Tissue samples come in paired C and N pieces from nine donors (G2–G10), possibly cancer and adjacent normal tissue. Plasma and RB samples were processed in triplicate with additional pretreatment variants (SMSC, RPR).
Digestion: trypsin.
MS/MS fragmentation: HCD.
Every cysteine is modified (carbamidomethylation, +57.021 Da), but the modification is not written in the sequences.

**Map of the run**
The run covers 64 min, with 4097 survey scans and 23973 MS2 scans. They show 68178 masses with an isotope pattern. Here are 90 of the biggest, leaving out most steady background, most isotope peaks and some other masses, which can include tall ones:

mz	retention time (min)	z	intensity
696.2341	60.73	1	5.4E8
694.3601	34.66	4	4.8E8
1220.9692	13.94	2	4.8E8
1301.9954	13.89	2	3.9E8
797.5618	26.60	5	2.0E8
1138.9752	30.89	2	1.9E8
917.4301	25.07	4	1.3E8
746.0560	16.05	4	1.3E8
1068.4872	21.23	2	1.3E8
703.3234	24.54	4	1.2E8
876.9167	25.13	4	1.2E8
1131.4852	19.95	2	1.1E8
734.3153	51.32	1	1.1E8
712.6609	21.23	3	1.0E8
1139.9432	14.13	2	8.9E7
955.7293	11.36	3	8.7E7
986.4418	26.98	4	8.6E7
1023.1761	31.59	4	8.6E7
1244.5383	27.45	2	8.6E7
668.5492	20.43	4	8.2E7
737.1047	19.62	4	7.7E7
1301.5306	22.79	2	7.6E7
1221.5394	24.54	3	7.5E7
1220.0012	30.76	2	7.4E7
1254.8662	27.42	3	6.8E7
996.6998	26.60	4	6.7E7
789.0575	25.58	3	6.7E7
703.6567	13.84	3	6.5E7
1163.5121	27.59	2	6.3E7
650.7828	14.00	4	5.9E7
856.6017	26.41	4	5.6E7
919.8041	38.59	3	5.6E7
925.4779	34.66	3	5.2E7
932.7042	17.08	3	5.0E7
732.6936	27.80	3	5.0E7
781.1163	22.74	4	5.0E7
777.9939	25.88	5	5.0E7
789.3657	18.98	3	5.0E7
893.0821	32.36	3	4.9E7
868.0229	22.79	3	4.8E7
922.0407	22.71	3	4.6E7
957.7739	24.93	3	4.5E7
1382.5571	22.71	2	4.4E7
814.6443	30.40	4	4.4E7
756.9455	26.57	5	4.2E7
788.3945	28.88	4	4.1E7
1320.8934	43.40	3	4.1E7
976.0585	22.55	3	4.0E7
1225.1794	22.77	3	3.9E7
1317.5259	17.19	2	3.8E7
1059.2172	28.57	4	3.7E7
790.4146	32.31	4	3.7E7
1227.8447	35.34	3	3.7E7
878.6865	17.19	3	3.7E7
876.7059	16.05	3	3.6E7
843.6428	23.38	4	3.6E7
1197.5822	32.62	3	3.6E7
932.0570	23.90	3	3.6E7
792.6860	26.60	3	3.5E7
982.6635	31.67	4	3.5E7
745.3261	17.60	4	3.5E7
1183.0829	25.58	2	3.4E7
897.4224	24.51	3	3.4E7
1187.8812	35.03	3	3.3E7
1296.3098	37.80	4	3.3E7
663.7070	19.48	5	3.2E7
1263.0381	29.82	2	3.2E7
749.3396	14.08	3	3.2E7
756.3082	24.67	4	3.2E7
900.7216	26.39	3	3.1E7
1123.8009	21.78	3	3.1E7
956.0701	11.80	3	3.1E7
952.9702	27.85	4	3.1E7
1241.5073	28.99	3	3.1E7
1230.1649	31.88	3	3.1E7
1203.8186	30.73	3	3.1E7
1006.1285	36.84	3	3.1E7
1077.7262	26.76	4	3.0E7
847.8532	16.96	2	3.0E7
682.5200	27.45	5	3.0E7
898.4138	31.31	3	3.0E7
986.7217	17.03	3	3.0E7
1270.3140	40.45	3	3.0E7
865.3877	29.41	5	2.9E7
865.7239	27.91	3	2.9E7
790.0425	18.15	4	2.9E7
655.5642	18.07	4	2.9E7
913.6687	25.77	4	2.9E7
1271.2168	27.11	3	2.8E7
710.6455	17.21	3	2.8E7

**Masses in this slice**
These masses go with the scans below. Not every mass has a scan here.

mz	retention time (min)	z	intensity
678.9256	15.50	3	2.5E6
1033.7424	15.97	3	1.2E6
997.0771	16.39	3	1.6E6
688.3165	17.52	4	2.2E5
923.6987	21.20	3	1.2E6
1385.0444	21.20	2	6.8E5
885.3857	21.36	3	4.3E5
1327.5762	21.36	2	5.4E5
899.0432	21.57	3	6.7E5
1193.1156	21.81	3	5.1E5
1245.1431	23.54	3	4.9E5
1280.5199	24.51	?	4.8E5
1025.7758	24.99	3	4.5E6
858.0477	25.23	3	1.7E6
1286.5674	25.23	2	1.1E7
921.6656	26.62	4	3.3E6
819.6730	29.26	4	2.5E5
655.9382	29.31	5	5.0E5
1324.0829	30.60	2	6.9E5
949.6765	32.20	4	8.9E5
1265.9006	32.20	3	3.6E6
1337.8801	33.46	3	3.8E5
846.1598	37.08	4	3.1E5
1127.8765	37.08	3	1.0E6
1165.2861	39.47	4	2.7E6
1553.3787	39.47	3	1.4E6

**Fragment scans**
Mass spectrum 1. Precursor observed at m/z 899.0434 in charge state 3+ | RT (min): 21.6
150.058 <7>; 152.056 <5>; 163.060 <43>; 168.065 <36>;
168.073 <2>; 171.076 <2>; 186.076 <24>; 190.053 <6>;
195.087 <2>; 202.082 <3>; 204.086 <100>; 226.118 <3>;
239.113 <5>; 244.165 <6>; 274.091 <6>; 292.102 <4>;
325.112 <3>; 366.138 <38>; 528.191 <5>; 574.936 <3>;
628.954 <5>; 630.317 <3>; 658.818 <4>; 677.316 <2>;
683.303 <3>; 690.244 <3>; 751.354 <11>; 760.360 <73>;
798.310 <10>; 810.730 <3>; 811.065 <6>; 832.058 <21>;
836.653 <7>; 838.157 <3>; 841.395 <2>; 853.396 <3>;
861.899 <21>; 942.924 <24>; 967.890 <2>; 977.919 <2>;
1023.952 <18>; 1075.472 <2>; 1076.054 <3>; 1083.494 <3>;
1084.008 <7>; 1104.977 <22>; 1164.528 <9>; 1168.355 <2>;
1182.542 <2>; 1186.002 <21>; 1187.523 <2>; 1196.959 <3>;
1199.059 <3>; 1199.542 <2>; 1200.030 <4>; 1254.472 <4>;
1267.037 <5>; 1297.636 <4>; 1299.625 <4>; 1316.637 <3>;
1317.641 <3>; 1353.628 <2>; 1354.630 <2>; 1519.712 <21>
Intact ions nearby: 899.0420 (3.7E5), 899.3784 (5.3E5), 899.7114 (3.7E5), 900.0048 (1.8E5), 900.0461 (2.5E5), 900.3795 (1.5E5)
Suggested sequence: HTVFWNSSNPK plus an N-glycan near 1378 Da; its composition is open (good, 90%)
Annotation: oxonium HexNAc = 204.086, Y1 2+ = 760.360, oxonium HexHexNAc = 366.138, oxonium HexNAc-2H2O = 168.065, oxonium HexNAc-H2O = 186.076, Y3 2+ = 942.924, Y5 2+ = 1104.977, Y2 2+ = 861.899, Y1 = 1519.712, Y4 2+ = 1023.952, y2 = 244.165, oxonium Hex2HexNAc = 528.191, Y3 3+ = 628.954, b2 = 239.113, Y0 2+ = 658.818, Y0 isotope = 1317.641, Y2 3+ = 574.936, Y0 = 1316.637, internal-NS = 202.082

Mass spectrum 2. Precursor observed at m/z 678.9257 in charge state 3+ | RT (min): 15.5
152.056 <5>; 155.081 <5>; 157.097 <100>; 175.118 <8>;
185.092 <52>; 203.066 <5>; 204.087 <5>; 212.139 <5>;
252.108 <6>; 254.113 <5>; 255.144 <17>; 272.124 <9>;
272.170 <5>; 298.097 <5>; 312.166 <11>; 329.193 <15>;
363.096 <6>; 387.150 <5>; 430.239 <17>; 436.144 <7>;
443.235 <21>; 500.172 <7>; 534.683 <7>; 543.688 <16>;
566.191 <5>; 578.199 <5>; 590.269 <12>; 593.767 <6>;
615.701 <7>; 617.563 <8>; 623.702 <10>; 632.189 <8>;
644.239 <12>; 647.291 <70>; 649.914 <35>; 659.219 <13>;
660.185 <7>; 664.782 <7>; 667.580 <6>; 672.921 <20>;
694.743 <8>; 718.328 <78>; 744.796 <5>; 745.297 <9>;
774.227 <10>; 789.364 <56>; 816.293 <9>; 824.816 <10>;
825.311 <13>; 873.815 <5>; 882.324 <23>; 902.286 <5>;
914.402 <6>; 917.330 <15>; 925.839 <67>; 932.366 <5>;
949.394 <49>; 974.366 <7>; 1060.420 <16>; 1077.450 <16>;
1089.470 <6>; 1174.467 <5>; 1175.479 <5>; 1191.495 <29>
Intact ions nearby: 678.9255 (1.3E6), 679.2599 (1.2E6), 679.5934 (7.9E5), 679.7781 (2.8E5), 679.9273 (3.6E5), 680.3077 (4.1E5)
Suggested sequence: SPSDCCHNQCAAGCTGPR (firm, 99%)
Annotation: a2 = 157.097, y7 = 718.328, y6 = 647.291, y16 2+ = 925.839, y8 = 789.364, b2 = 185.092, y9 = 949.394, y17 3+ = 649.914, y11 = 1191.495, y15 2+ = 882.324, p-H2O 3+ = 672.921, y4 = 430.239, y2-NH3 = 255.144, y10 = 1077.450, b9 2+ = 543.688, y10-NH3 = 1060.420, y16-NH3 2+ = 917.330, y3 = 329.193, y14 2+ isotope = 825.311, b11 2+ = 659.219, y5 = 590.269, y3-NH3 = 312.166, b10 2+ = 623.702, y14 2+ = 824.816, b3 = 272.124, y14-NH3 2+ = 816.293, y13 2+ isotope = 745.297, b12 2+ = 694.743, y1 = 175.118, y16 3+ = 617.563, y12 2+ = 664.782, y17 2+ = 974.366, b9-H2O 2+ = 534.683, internal-SDC = 363.096, internal-HN = 252.108, internal-SD = 203.066, internal-GP = 155.081, b4 = 387.150, y2 = 272.170, internal-CH = 298.097, y15-NH3 2+ = 873.815, y11-NH3 isotope = 1175.479, y9-NH3 = 932.366, b3-H2O = 254.113, y11-NH3 = 1174.467, y13 2+ = 744.796

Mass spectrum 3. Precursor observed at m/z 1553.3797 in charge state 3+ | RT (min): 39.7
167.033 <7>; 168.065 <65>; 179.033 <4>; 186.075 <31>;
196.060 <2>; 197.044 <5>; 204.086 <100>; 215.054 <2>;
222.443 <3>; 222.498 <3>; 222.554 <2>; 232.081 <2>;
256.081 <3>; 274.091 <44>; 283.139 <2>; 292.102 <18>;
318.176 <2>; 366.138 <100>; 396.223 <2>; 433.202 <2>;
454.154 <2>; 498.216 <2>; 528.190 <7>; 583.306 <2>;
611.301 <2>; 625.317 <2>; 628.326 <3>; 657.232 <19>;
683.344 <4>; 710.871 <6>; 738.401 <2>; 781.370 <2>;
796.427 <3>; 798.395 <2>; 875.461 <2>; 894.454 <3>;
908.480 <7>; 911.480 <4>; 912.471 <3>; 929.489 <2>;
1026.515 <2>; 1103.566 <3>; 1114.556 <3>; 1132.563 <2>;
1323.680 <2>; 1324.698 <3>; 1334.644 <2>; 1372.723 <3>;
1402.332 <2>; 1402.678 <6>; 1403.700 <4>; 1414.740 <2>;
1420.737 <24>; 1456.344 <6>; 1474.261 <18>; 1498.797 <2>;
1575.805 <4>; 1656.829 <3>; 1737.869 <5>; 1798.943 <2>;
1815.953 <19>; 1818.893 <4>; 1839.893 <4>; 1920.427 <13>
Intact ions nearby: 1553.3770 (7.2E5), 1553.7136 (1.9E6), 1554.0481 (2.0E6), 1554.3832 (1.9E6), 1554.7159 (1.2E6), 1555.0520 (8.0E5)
Suggested sequence: IADTN[+1913.6770]ITSIPQGLPPSLTELHLDGNK (good, 90%)
Annotation: oxonium HexNAc = 204.086, oxonium HexHexNAc = 366.138, oxonium HexNAc-2H2O = 168.065, oxonium NeuAc-H2O = 274.091, oxonium HexNAc-H2O = 186.075, y13 = 1420.737, y17 = 1815.953, oxonium HexHexNAcNeuAc = 657.232, Y1 2+ = 1474.261, oxonium NeuAc = 292.102, oxonium Hex2HexNAc = 528.190, y17 2+ = 908.480, y13 2+ = 710.871, y6 = 683.344, Y2 2+ = 1575.805, y13-NH3 = 1403.700, b9-H2O = 911.480, b9-NH3 = 912.471, Y3 2+ = 1656.829, b6 = 628.326, Y0 2+ = 1372.723, b13 = 1324.698, y7 = 796.427, y3 = 318.176, y9 = 1026.515, b9 = 929.489, y12 = 1323.680, b6-NH3 = 611.301, internal-IPQG = 396.223, y4 = 433.202, b5-NH3 = 498.216, internal-PQG = 283.139, internal-PPSLTE = 625.317, b8-H2O = 798.395

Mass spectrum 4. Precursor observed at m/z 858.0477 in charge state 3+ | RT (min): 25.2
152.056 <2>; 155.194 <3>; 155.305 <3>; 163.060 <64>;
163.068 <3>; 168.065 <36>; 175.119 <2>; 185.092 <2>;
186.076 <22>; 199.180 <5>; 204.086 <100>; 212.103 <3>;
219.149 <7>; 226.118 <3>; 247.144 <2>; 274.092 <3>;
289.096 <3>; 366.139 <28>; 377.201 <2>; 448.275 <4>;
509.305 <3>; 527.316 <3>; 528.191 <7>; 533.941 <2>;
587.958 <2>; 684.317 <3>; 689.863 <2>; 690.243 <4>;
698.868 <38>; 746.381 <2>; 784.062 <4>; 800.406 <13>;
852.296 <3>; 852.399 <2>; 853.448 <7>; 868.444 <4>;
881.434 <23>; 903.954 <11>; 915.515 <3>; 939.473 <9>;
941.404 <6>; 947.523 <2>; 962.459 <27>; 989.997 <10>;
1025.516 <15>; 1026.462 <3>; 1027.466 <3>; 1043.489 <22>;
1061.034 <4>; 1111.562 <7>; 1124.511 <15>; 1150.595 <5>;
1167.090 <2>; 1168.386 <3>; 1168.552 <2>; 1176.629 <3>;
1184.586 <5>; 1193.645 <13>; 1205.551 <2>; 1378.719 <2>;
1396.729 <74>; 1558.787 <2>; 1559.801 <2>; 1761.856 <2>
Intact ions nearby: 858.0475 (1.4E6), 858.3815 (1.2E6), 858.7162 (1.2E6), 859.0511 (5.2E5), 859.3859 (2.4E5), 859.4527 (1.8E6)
Suggested sequence: VFGSQN[+1378.4757]LTTVK (good, 90%)
Annotation: oxonium HexNAc = 204.086, Y1 = 1396.729, Y1 2+ = 698.868, oxonium HexNAc-2H2O = 168.065, oxonium HexHexNAc = 366.139, Y4 2+ = 962.459, Y3 2+ = 881.434, oxonium HexNAc-H2O = 186.076, Y5 2+ = 1043.489, Y2 2+ = 800.406, Y0 = 1193.645, a2 = 219.149, oxonium Hex2HexNAc = 528.191, y4 = 448.275, y9 = 947.523, b2 = 247.144, Y3 = 1761.856, b7 = 746.381, Y2 3+ = 533.941, Y3 3+ = 587.958

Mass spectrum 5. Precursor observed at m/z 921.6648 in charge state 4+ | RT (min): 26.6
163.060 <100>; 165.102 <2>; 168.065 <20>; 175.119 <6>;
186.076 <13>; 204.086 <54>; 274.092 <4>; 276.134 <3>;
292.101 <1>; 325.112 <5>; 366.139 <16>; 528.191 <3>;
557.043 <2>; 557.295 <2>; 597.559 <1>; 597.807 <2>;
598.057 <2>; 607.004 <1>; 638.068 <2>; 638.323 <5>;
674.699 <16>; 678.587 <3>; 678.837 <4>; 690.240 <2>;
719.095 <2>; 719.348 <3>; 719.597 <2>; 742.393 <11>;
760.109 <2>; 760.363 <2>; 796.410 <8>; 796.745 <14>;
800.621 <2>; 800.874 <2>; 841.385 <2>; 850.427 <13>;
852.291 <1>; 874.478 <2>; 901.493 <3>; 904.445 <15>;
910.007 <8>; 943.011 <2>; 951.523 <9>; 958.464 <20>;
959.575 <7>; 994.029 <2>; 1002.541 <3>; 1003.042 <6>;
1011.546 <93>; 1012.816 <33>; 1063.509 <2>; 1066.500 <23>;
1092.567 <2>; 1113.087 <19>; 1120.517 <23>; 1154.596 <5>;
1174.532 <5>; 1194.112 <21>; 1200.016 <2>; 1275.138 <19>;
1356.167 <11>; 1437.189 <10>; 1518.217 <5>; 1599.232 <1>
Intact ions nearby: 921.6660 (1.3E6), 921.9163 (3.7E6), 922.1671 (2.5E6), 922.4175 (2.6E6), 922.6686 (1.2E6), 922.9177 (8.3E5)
Suggested sequence: FQVNNTRPPHVQLLR plus an N-glycan near 1865 Da; its composition is open (good, 90%)
Annotation: Y1 2+ = 1011.546, oxonium HexNAc = 204.086, Y3 2+ = 1194.112, oxonium HexNAc-2H2O = 168.065, Y4 2+ = 1275.138, Y2 2+ = 1113.087, oxonium HexHexNAc = 366.139, Y1 3+ = 674.699, Y5 3+ = 904.445, Y3 3+ isotope = 796.745, Y4 3+ = 850.427, oxonium HexNAc-H2O = 186.076, Y5 2+ = 1356.167, Y2 3+ = 742.393, Y3 3+ = 796.410, Y0 2+ = 910.007, y8 = 959.575, y1 = 175.119, Y4 4+ isotope = 638.323, Y5 4+ isotope = 678.837, oxonium Hex2HexNAc = 528.191, b2 = 276.134, Y5 4+ = 678.587, Y4 4+ = 638.068, Y2 4+ isotope = 557.295, Y3 4+ isotope = 597.807, Y3 4+ 2nd isotope = 598.057, Y2 4+ = 557.043, Y0 3+ = 607.004, Y3 4+ = 597.559

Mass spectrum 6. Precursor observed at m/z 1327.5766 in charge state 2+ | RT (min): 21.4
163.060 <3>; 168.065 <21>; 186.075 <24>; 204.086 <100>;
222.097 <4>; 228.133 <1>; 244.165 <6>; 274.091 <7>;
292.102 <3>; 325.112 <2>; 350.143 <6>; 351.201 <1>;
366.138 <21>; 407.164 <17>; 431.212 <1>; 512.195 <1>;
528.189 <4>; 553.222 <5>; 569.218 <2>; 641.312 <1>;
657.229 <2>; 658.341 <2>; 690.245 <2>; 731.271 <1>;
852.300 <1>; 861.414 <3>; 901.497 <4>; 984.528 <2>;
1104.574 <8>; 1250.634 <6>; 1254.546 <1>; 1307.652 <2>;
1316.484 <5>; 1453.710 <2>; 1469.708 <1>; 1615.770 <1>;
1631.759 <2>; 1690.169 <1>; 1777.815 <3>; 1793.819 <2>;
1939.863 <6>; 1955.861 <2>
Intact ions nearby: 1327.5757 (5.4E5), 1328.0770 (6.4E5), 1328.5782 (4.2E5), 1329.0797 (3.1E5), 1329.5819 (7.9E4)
Suggested sequence: LNLTTDPK carrying about 1753 Da of N-glycan of unsettled composition (good, 90%)
Annotation: oxonium HexNAc = 204.086, oxonium HexNAc-H2O = 186.075, oxonium HexHexNAc = 366.138, oxonium HexNAc-2H2O = 168.065, Y1 = 1104.574, y2 = 244.165, Y1+Fuc = 1250.634, oxonium Hex2HexNAc = 528.189, Y0 = 901.497, Y5 = 1793.819, Y4 = 1631.759, b6 = 658.341, Y2 = 1307.652, Y2+Fuc = 1453.710, oxonium HexHexNAcFuc = 512.195, Y3 = 1469.708, internal-LTTD = 431.212, b2 = 228.133, b6-NH3 = 641.312

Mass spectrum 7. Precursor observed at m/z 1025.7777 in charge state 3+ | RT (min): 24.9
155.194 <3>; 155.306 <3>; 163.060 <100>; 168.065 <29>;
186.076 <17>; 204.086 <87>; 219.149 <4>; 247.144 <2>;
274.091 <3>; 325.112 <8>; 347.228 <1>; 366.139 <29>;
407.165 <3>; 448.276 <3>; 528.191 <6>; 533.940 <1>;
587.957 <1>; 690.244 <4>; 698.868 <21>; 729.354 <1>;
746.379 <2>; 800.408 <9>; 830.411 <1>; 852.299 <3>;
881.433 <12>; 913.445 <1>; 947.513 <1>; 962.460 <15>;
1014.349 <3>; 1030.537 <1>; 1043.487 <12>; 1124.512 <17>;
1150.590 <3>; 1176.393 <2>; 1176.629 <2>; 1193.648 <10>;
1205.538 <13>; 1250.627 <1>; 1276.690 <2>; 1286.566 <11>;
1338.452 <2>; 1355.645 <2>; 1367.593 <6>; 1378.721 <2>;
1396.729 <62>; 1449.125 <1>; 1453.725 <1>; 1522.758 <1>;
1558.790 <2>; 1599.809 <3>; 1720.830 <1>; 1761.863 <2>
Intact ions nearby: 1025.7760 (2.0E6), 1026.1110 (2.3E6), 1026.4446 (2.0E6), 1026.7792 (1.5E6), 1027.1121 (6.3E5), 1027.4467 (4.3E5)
Suggested sequence: VFGSQNLTTVK carrying about 1882 Da of N-glycan of unsettled composition (good, 90%)
Annotation: oxonium HexNAc = 204.086, Y1 = 1396.729, oxonium HexNAc-2H2O = 168.065, oxonium HexHexNAc = 366.139, Y1 2+ = 698.868, oxonium HexNAc-H2O = 186.076, Y4 2+ = 962.460, Y5 2+ = 1043.487, Y3 2+ = 881.433, Y0 = 1193.648, Y2 2+ = 800.408, oxonium Hex2HexNAc = 528.191, a2 = 219.149, y4 = 448.276, oxonium NeuAc-H2O = 274.091, Y2 = 1599.809, b2 = 247.144, Y3 = 1761.863, b7 = 746.379, y3 = 347.228, Y2 3+ = 533.940, y9 = 947.513, Y3 3+ = 587.957, b8-NH3 = 830.411, b7-NH3 = 729.354

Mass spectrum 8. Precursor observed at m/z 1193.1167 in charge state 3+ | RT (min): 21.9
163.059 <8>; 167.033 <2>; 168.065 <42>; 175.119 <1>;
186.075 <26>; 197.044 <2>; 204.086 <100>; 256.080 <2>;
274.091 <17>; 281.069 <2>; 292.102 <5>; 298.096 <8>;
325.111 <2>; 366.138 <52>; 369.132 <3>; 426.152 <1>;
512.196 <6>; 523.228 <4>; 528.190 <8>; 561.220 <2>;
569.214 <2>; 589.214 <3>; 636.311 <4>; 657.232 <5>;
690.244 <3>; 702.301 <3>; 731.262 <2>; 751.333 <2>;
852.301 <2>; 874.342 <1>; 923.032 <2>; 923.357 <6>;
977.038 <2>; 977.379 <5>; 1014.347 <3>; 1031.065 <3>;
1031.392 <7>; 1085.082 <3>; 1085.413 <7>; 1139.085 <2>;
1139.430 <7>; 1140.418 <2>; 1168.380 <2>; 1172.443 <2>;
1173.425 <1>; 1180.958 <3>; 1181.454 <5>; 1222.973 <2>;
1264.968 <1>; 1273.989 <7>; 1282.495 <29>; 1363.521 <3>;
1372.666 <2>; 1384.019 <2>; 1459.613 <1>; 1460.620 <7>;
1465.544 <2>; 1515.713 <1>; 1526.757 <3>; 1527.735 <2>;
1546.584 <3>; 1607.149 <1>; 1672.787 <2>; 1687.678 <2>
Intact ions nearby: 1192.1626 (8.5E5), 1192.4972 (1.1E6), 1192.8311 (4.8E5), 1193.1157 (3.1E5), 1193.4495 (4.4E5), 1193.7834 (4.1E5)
Suggested sequence: CHAGYIGDNCNCSTDISTCR plus an N-glycan near 1216 Da; its composition is open (good, 90%)
Annotation: oxonium HexNAc = 204.086, oxonium HexHexNAc = 366.138, oxonium HexNAc-2H2O = 168.065, Y1 2+ = 1282.495, oxonium HexNAc-H2O = 186.075, b2 = 298.096, oxonium Hex2HexNAc = 528.190, Y4 3+ isotope = 1031.392, Y5 3+ isotope = 1085.413, Y0 2+ isotope = 1181.454, Y3 3+ isotope = 977.379, y5 = 636.311, y4 = 523.228, Y0 2+ = 1180.958, b5 = 589.214, b6 = 702.301, b3 = 369.132, Y4 3+ = 1031.065, Y5 3+ = 1085.082, Y2 3+ = 923.032, Y2 2+ = 1384.019, a5 = 561.220, Y3 3+ = 977.038, y6 = 751.333, b4 = 426.152, y1 = 175.119, b8 = 874.342

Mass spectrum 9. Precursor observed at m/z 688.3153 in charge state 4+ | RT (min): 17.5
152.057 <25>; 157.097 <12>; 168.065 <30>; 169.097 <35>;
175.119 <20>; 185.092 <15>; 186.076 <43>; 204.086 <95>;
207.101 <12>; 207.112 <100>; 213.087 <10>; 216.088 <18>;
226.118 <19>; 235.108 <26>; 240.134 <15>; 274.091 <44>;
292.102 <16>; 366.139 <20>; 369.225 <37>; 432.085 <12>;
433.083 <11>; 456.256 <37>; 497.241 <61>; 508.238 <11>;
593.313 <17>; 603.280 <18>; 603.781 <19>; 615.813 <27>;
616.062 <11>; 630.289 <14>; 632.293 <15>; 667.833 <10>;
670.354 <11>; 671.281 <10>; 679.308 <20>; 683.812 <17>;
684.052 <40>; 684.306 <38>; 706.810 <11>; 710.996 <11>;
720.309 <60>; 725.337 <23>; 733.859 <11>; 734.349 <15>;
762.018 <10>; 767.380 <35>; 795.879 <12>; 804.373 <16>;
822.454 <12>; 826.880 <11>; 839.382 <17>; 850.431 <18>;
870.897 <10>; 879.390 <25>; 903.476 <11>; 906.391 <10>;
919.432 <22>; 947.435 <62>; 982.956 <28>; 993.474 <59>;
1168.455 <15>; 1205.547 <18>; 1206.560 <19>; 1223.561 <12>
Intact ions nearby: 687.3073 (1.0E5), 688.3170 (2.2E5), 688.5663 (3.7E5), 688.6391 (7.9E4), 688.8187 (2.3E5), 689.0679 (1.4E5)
Suggested sequence: SFSQQHSETQGAEKPDPESSHSPPR (good, 90%)
Annotation: a2 = 207.112, y9 2+ = 497.241, y9 = 993.474, p-NH3 4+ = 684.052, p-NH3 4+ isotope = 684.306, y4 = 456.256, y3 = 369.225, y7 = 767.380, b2 = 235.108, b16 2+ = 879.390, y19 3+ = 679.308, y1 = 175.119, y11 2+ isotope = 603.781, y11 isotope = 1206.560, y11 2+ = 603.280, y11 = 1205.547, y5 = 593.313, p-H2O 4+ = 683.812, y23 3+ = 839.382, y15 2+ = 795.879

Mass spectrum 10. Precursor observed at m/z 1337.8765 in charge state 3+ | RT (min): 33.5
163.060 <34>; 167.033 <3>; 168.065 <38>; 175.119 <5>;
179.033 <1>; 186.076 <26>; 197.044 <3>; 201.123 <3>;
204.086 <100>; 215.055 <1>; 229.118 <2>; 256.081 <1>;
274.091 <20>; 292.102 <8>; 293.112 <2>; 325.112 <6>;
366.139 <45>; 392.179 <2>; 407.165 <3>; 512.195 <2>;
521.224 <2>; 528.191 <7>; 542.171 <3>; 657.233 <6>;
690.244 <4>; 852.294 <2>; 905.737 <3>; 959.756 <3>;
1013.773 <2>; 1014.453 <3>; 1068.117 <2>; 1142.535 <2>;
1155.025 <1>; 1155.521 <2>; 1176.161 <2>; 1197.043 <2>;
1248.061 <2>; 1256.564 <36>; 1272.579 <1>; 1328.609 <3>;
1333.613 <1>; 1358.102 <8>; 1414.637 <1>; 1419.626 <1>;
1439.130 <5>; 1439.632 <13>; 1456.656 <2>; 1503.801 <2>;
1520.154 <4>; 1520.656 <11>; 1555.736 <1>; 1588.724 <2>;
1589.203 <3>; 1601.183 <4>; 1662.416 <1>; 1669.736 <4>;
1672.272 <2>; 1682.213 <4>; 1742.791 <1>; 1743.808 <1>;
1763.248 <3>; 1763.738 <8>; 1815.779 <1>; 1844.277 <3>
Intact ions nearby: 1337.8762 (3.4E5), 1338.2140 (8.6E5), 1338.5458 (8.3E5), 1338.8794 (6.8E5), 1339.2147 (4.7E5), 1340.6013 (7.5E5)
Suggested sequence: DLYEYSWVQGPLHSNETDR plus an N-glycan near 1703 Da; its composition is open (good, 90%)
Annotation: oxonium HexNAc = 204.086, oxonium HexHexNAc = 366.139, oxonium HexNAc-2H2O = 168.065, Y1 2+ = 1256.564, oxonium HexNAc-H2O = 186.076, Y3 2+ isotope = 1439.632, Y4 2+ isotope = 1520.656, Y2 2+ = 1358.102, oxonium Hex2HexNAc = 528.191, Y3 2+ = 1439.130, y1 = 175.119, Y4 2+ = 1520.154, Y5 2+ = 1601.183, Y2 3+ = 905.737, Y3 3+ = 959.756, a2 = 201.123, Y0 2+ isotope = 1155.521, internal-YE = 293.112, b4 = 521.224, b2 = 229.118, b3 = 392.179, Y4 3+ = 1013.773, Y0 2+ = 1155.025

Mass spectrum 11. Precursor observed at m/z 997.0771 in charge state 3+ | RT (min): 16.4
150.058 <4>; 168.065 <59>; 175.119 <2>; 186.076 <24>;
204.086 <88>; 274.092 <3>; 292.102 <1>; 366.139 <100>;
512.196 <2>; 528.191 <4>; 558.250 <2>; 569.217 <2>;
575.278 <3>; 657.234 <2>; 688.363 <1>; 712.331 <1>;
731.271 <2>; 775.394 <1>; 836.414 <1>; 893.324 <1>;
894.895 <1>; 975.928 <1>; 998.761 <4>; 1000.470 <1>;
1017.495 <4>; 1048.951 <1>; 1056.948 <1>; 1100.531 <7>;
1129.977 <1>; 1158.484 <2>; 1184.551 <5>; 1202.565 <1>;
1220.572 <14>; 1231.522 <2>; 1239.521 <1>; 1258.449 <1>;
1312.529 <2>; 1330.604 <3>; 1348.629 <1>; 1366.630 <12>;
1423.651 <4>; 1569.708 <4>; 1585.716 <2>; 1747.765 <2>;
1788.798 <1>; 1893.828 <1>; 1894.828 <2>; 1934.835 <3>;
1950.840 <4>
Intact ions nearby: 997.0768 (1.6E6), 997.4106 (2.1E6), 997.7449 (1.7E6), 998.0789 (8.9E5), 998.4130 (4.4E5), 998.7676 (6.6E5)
Suggested sequence: NQSLPSSER carrying about 1972 Da of N-glycan of unsettled composition (good, 90%)
Annotation: oxonium HexHexNAc = 366.139, oxonium HexNAc = 204.086, oxonium HexNAc-2H2O = 168.065, oxonium HexNAc-H2O = 186.076, Y1 = 1220.572, Y1+Fuc = 1366.630, Y2+Fuc = 1569.708, Y2 = 1423.651, oxonium Hex2HexNAc = 528.191, Y0 = 1017.495, y5 = 575.278, y5-NH3 = 558.250, Y4 = 1747.765, oxonium HexHexNAcFuc = 512.196, y1 = 175.119, Y3 = 1585.716, y7 = 775.394, y6 = 688.363, Y2 2+ = 712.331

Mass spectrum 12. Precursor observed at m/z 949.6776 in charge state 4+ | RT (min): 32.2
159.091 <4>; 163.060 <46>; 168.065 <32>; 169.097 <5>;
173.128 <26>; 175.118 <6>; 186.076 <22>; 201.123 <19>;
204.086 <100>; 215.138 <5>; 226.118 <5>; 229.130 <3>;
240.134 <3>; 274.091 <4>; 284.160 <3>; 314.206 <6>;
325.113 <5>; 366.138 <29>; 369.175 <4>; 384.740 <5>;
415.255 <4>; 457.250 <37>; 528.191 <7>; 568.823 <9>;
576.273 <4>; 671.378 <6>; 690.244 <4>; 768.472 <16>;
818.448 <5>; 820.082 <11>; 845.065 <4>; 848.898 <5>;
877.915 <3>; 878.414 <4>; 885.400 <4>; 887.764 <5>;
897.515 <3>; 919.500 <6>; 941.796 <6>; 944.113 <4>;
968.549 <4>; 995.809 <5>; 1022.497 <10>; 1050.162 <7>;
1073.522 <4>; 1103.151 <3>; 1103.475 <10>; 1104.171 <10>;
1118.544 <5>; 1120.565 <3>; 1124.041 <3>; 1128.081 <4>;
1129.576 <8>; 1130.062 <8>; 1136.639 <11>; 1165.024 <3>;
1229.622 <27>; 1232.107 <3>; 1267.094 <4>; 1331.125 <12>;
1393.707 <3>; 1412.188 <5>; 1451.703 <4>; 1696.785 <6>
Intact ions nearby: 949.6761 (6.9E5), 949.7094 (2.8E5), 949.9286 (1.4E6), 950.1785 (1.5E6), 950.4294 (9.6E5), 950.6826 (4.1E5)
Suggested sequence: TVLTPATNHMGNVTFTIPANR plus an N-glycan near 1541 Da; its composition is open (good, 90%)
Annotation: oxonium HexNAc = 204.086, y4 = 457.250, oxonium HexNAc-2H2O = 168.065, oxonium HexHexNAc = 366.138, Y1 2+ = 1229.622, a2 = 173.128, oxonium HexNAc-H2O = 186.076, b2 = 201.123, Y1 3+ = 820.082, oxonium Hex2HexNAc = 528.191, y6 = 671.378, y8 = 919.500, b3 = 314.206, Y3 3+ = 941.796, y1 = 175.118, Y3 2+ = 1412.188, internal-LT = 215.138, y7 = 818.448, internal-PA = 169.097, Y4 3+ = 995.809, b4 = 415.255, Y0 2+ = 1128.081, y4 2+ = 229.130

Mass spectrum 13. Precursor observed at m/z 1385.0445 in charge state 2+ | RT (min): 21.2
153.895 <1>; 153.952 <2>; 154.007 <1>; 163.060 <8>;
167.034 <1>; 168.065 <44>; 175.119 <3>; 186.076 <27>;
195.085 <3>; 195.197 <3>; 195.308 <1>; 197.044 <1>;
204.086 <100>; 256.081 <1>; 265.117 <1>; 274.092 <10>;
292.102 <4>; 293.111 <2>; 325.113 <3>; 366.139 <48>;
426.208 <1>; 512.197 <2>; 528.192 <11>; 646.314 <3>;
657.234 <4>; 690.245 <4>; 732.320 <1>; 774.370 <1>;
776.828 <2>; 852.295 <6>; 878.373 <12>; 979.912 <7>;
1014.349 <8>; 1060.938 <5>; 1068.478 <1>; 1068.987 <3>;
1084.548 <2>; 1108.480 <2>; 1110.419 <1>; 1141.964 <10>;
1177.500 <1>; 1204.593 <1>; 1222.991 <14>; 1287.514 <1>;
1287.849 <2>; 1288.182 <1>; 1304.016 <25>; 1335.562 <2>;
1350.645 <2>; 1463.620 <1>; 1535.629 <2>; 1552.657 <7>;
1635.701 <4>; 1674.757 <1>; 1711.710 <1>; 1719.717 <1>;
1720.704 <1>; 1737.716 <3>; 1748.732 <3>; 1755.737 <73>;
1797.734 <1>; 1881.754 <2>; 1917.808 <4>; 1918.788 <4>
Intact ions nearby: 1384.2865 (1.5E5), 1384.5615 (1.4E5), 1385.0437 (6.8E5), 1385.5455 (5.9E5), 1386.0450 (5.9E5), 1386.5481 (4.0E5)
Suggested sequence: YEQGTGCWQGPNR plus an N-glycan near 1216 Da; its composition is open (good, 90%)
Annotation: oxonium HexNAc = 204.086, Y1 = 1755.737, oxonium HexHexNAc = 366.139, oxonium HexNAc-2H2O = 168.065, oxonium HexNAc-H2O = 186.076, Y5 2+ = 1222.991, Y1 2+ = 878.373, oxonium Hex2HexNAc = 528.192, Y4 2+ = 1141.964, Y0 = 1552.657, Y2 2+ = 979.912, Y3 2+ = 1060.938, y1 = 175.119, Y0 2+ = 776.828, b2 = 293.111, b9 = 1110.419, a2 = 265.117, y4-NH3 = 426.208

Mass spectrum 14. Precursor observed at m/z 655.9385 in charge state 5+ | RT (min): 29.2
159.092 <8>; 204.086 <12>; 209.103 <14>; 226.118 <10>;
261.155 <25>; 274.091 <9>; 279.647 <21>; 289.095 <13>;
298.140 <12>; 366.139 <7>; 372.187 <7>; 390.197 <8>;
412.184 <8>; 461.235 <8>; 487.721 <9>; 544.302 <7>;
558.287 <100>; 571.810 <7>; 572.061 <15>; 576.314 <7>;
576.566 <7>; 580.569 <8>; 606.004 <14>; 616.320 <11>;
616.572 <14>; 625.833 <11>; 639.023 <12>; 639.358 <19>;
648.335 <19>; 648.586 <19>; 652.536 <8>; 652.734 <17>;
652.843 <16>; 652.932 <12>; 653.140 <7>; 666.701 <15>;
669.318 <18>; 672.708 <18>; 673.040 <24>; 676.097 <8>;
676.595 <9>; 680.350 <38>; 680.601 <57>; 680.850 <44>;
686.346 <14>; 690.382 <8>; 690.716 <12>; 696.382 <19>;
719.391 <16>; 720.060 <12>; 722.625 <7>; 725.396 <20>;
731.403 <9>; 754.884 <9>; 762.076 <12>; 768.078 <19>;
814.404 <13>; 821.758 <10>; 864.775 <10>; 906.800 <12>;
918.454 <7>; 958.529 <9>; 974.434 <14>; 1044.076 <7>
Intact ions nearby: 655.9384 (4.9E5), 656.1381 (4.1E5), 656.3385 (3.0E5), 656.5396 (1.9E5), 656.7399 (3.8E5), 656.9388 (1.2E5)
Suggested sequence: HAEM[+15.9949]VHTGLKLERALLVTASQCQQPAENK (firm, 99%)
Annotation: y5 = 558.287, y2 = 261.155, b18 3+ isotope = 673.040, y5 2+ = 279.647, b20 3+ = 725.396, b21 3+ = 768.078, b17 3+ isotope = 639.358, b19 3+ = 696.382, y6-NH3 = 669.318, b18 3+ = 672.708, p-NH3 5+ isotope = 652.734, y6 = 686.346, y8 = 974.434, b2 = 209.103, b16 3+ = 606.004, y7 = 814.404, internal-QC = 289.095, y20 3+ = 762.076, b24 3+ = 906.800, p-NH3 5+ 2nd isotope = 652.932, internal-PAE = 298.140, b17 3+ = 639.023, internal-QP = 226.118, y8 2+ = 487.721, y3 = 390.197, y4 = 461.235, internal-PAEN = 412.184, p-NH3 5+ = 652.536, y3-H2O = 372.187, b19 2+ = 1044.076

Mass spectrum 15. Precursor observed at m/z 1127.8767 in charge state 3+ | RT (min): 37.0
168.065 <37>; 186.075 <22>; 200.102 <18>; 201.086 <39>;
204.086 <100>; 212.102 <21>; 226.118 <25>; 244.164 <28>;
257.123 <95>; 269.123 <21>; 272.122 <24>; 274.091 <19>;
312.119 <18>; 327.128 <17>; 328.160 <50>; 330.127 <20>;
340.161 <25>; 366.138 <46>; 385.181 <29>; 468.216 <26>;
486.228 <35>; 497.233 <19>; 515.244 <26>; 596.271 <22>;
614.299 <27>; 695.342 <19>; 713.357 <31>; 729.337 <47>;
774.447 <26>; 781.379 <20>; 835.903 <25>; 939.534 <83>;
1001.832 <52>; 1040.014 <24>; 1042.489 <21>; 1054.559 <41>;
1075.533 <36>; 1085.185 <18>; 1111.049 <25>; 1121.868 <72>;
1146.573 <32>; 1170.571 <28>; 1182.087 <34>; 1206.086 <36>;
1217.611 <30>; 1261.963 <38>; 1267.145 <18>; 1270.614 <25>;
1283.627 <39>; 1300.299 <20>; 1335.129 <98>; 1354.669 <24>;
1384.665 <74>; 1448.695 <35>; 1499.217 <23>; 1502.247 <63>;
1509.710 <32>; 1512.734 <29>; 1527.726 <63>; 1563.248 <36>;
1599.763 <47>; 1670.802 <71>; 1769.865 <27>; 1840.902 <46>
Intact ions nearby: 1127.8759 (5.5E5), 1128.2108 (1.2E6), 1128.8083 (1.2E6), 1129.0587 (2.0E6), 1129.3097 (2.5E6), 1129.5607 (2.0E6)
Suggested sequence: GAQAGTQVEEAEAEAVAVASGTAGGDDGGASGRPLPK (firm, 99%)
Annotation: y29 2+ = 1335.129, b3 = 257.123, y10 = 939.534, y30 2+ = 1384.665, p-H2O 3+ = 1121.868, y19 = 1670.802, y33 2+ = 1527.726, b4 = 328.160, y18 = 1599.763, y21 = 1840.902, y11 = 1054.559, y14 = 1283.627, internal-EA = 201.086, y27 2+ = 1206.086, y34 2+ = 1563.248, y31 2+ = 1448.695, b6 = 486.228, b8 = 713.357, y17 = 1512.734, b5 = 385.181, y26 2+ = 1170.571, y2 = 244.164, y20 = 1769.865, b6-H2O = 468.216, y19 2+ = 835.903, y28 2+ = 1270.614, internal-AEA = 272.122, y15 = 1354.669, y32 2+ = 1499.217, b7-H2O = 596.271, internal-EEA = 330.127, b8-H2O = 695.342, y35 3+ = 1085.185, internal-EEA-H2O = 312.119, internal-AQ = 200.102

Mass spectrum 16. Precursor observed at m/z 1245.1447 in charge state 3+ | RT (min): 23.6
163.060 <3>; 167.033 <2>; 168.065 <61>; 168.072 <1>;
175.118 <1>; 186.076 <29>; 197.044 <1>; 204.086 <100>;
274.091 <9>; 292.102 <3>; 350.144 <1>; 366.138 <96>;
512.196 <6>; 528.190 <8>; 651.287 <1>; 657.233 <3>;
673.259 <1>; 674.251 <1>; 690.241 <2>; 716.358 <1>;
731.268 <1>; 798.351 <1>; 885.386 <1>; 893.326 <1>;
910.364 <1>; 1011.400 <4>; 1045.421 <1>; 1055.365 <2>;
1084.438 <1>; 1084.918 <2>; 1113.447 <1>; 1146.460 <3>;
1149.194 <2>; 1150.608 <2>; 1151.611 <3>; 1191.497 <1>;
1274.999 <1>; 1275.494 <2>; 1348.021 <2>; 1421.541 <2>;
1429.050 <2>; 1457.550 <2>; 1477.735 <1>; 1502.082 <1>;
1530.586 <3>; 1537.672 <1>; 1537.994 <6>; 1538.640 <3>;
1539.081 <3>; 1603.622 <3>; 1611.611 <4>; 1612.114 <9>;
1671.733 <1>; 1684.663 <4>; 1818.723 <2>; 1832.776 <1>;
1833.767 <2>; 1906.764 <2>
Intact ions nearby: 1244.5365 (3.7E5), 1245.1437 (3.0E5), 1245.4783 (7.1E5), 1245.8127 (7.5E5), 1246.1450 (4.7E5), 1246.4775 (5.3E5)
Suggested sequence: DPCSNVTCSFGSTCAR with an N-glycan of about 1915 Da, composition not settled (good, 90%)
Annotation: oxonium HexNAc = 204.086, oxonium HexHexNAc = 366.138, oxonium HexNAc-2H2O = 168.065, oxonium HexNAc-H2O = 186.076, oxonium Hex2HexNAc = 528.190, oxonium HexHexNAcFuc = 512.196, Y1 2+ = 1011.400, y10 = 1146.460, Y4 2+ isotope = 1275.494, Y0 = 1818.723, y8 = 885.386, y9 = 1045.421, Y1+Fuc 2+ = 1084.438, y1 = 175.118, y6 = 651.287, Y4 2+ = 1274.999, y7 = 798.351, b6 = 673.259

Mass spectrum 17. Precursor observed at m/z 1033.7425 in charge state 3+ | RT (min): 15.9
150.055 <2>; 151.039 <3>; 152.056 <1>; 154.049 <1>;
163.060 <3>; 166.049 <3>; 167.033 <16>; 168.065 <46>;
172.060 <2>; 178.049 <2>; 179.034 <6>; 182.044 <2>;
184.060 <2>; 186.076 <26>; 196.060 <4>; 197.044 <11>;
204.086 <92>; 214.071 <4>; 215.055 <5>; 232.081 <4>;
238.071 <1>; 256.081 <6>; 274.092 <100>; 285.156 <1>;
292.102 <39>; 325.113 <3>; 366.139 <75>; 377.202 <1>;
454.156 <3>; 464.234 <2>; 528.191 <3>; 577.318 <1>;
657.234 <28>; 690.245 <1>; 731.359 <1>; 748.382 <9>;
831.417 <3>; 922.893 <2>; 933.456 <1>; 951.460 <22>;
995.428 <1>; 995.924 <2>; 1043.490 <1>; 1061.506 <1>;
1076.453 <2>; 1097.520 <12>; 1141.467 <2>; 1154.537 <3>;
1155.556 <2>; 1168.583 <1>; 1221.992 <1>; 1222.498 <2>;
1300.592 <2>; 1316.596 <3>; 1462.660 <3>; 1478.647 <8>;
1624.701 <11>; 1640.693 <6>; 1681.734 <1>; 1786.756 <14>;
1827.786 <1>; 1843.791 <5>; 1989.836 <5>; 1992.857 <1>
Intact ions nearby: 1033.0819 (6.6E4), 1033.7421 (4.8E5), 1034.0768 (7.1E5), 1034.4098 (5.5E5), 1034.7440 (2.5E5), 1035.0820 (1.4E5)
Suggested sequence: GN[+2350.8304]LSTEK (good, 90%)
Annotation: oxonium NeuAc-H2O = 274.092, oxonium HexNAc = 204.086, oxonium HexHexNAc = 366.139, oxonium HexNAc-2H2O = 168.065, oxonium NeuAc = 292.102, oxonium HexHexNAcNeuAc = 657.234, oxonium HexNAc-H2O = 186.076, Y1 = 951.460, Y1+Fuc = 1097.520, Y0 = 748.382, Y4 = 1478.647, Y5 = 1640.693, oxonium Hex2HexNAc = 528.191, Y3 = 1316.596, Y2 = 1154.537, Y2+Fuc = 1300.592, y4 = 464.234, y5 = 577.318, y3 = 377.202, b3 = 285.156

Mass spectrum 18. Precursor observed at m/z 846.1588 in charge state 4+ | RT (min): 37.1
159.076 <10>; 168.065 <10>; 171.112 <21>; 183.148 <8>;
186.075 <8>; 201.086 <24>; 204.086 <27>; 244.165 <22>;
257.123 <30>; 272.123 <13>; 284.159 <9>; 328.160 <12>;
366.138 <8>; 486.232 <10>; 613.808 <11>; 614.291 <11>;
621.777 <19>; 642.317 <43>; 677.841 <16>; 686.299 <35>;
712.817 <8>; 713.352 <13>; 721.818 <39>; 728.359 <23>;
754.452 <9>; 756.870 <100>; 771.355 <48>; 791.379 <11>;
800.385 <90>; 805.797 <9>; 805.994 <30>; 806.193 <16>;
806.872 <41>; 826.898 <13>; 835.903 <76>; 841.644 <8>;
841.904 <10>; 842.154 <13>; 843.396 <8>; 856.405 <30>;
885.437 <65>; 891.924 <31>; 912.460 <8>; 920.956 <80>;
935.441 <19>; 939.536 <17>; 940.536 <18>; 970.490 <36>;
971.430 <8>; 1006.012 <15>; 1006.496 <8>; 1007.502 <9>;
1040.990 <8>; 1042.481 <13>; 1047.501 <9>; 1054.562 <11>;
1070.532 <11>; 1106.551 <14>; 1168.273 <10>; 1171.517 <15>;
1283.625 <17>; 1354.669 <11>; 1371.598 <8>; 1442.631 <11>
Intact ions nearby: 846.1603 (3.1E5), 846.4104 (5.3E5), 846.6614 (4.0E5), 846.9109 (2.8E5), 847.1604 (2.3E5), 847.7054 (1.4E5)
The same neutral mass as scan 15, at another charge and at about the same time. Shared peaks include that scan's b6, b8, y2, y10, y11, y14, y15 and y19 2+.
Suggested sequence: GAQAGTQVEEAEAEAVAVASGTAGGDDGGASGRPLPK (firm, 99%)
Annotation: y17 2+ = 756.870, y18 2+ = 800.385, y21 2+ = 920.956, y19 2+ = 835.903, y20 2+ = 885.437, y14 2+ = 642.317, y22 2+ = 970.490, b3 = 257.123, internal-EA = 201.086, y16 2+ = 728.359, y2 = 244.165, internal-AV = 171.112, y10 isotope = 940.536, y14 = 1283.625, y10 = 939.536, y15 2+ = 677.841, b12 = 1171.517, y23 2+ = 1006.012, b8 = 713.352, b11 = 1042.481, internal-AEA = 272.123, p-NH3 4+ isotope = 842.154, y19-H2O 2+ = 826.898, b4 = 328.160, y18-H2O 2+ = 791.379, y15 = 1354.669, b15 = 1442.631, y24 2+ = 1070.532, b7 = 614.291, y13 2+ = 613.808, y11 = 1054.562, internal-GT = 159.076, b6 = 486.232, p-NH3 4+ = 841.904, y7 = 754.452, b14 = 1371.598, p-H2O 4+ = 841.644, b10 = 971.430

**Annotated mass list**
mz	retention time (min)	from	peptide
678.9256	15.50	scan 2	SPSDCCHNQCAAGCTGPR
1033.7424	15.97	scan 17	GN[+2350.8304]LSTEK
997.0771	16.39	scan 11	NQSLPSSER plus an N-glycan near 1972 Da; its composition is open
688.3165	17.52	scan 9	SFSQQHSETQGAEKPDPESSHSPPR
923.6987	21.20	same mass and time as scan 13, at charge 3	YEQGTGCWQGPNR carrying about 1216 Da of N-glycan of unsettled composition
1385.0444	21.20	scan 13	YEQGTGCWQGPNR carrying about 1216 Da of N-glycan of unsettled composition
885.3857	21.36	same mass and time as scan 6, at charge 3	LNLTTDPK carrying about 1753 Da of N-glycan of unsettled composition
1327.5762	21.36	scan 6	LNLTTDPK carrying about 1753 Da of N-glycan of unsettled composition
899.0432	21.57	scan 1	HTVFWNSSNPK with an N-glycan of about 1378 Da, composition not settled
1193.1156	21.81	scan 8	CHAGYIGDNCNCSTDISTCR plus an N-glycan near 1216 Da; its composition is open
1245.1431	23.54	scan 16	DPCSNVTCSFGSTCAR, glycosylated (about 1915 Da of glycan, composition uncertain)
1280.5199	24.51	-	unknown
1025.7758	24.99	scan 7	VFGSQNLTTVK plus an N-glycan near 1882 Da; its composition is open
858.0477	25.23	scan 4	VFGSQN[+1378.4757]LTTVK
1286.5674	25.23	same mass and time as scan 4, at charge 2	VFGSQN[+1378.4757]LTTVK
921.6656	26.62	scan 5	FQVNNTRPPHVQLLR carrying about 1865 Da of N-glycan of unsettled composition
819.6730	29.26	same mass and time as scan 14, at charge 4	HAEM[+15.9949]VHTGLKLERALLVTASQCQQPAENK
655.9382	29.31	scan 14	HAEM[+15.9949]VHTGLKLERALLVTASQCQQPAENK
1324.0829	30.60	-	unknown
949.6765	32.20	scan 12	TVLTPATNHMGNVTFTIPANR with an N-glycan of about 1541 Da, composition not settled
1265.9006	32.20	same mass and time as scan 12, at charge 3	TVLTPATNHMGNVTFTIPANR plus an N-glycan near 1541 Da; its composition is open
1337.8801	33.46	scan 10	DLYEYSWVQGPLHSNETDR, glycosylated (about 1703 Da of glycan, composition uncertain)
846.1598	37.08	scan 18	GAQAGTQVEEAEAEAVAVASGTAGGDDGGASGRPLPK
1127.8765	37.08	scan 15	GAQAGTQVEEAEAEAVAVASGTAGGDDGGASGRPLPK
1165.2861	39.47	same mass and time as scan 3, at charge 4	IADTN[+1913.6770]ITSIPQGLPPSLTELHLDGNK
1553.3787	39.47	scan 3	IADTN[+1913.6770]ITSIPQGLPPSLTELHLDGNK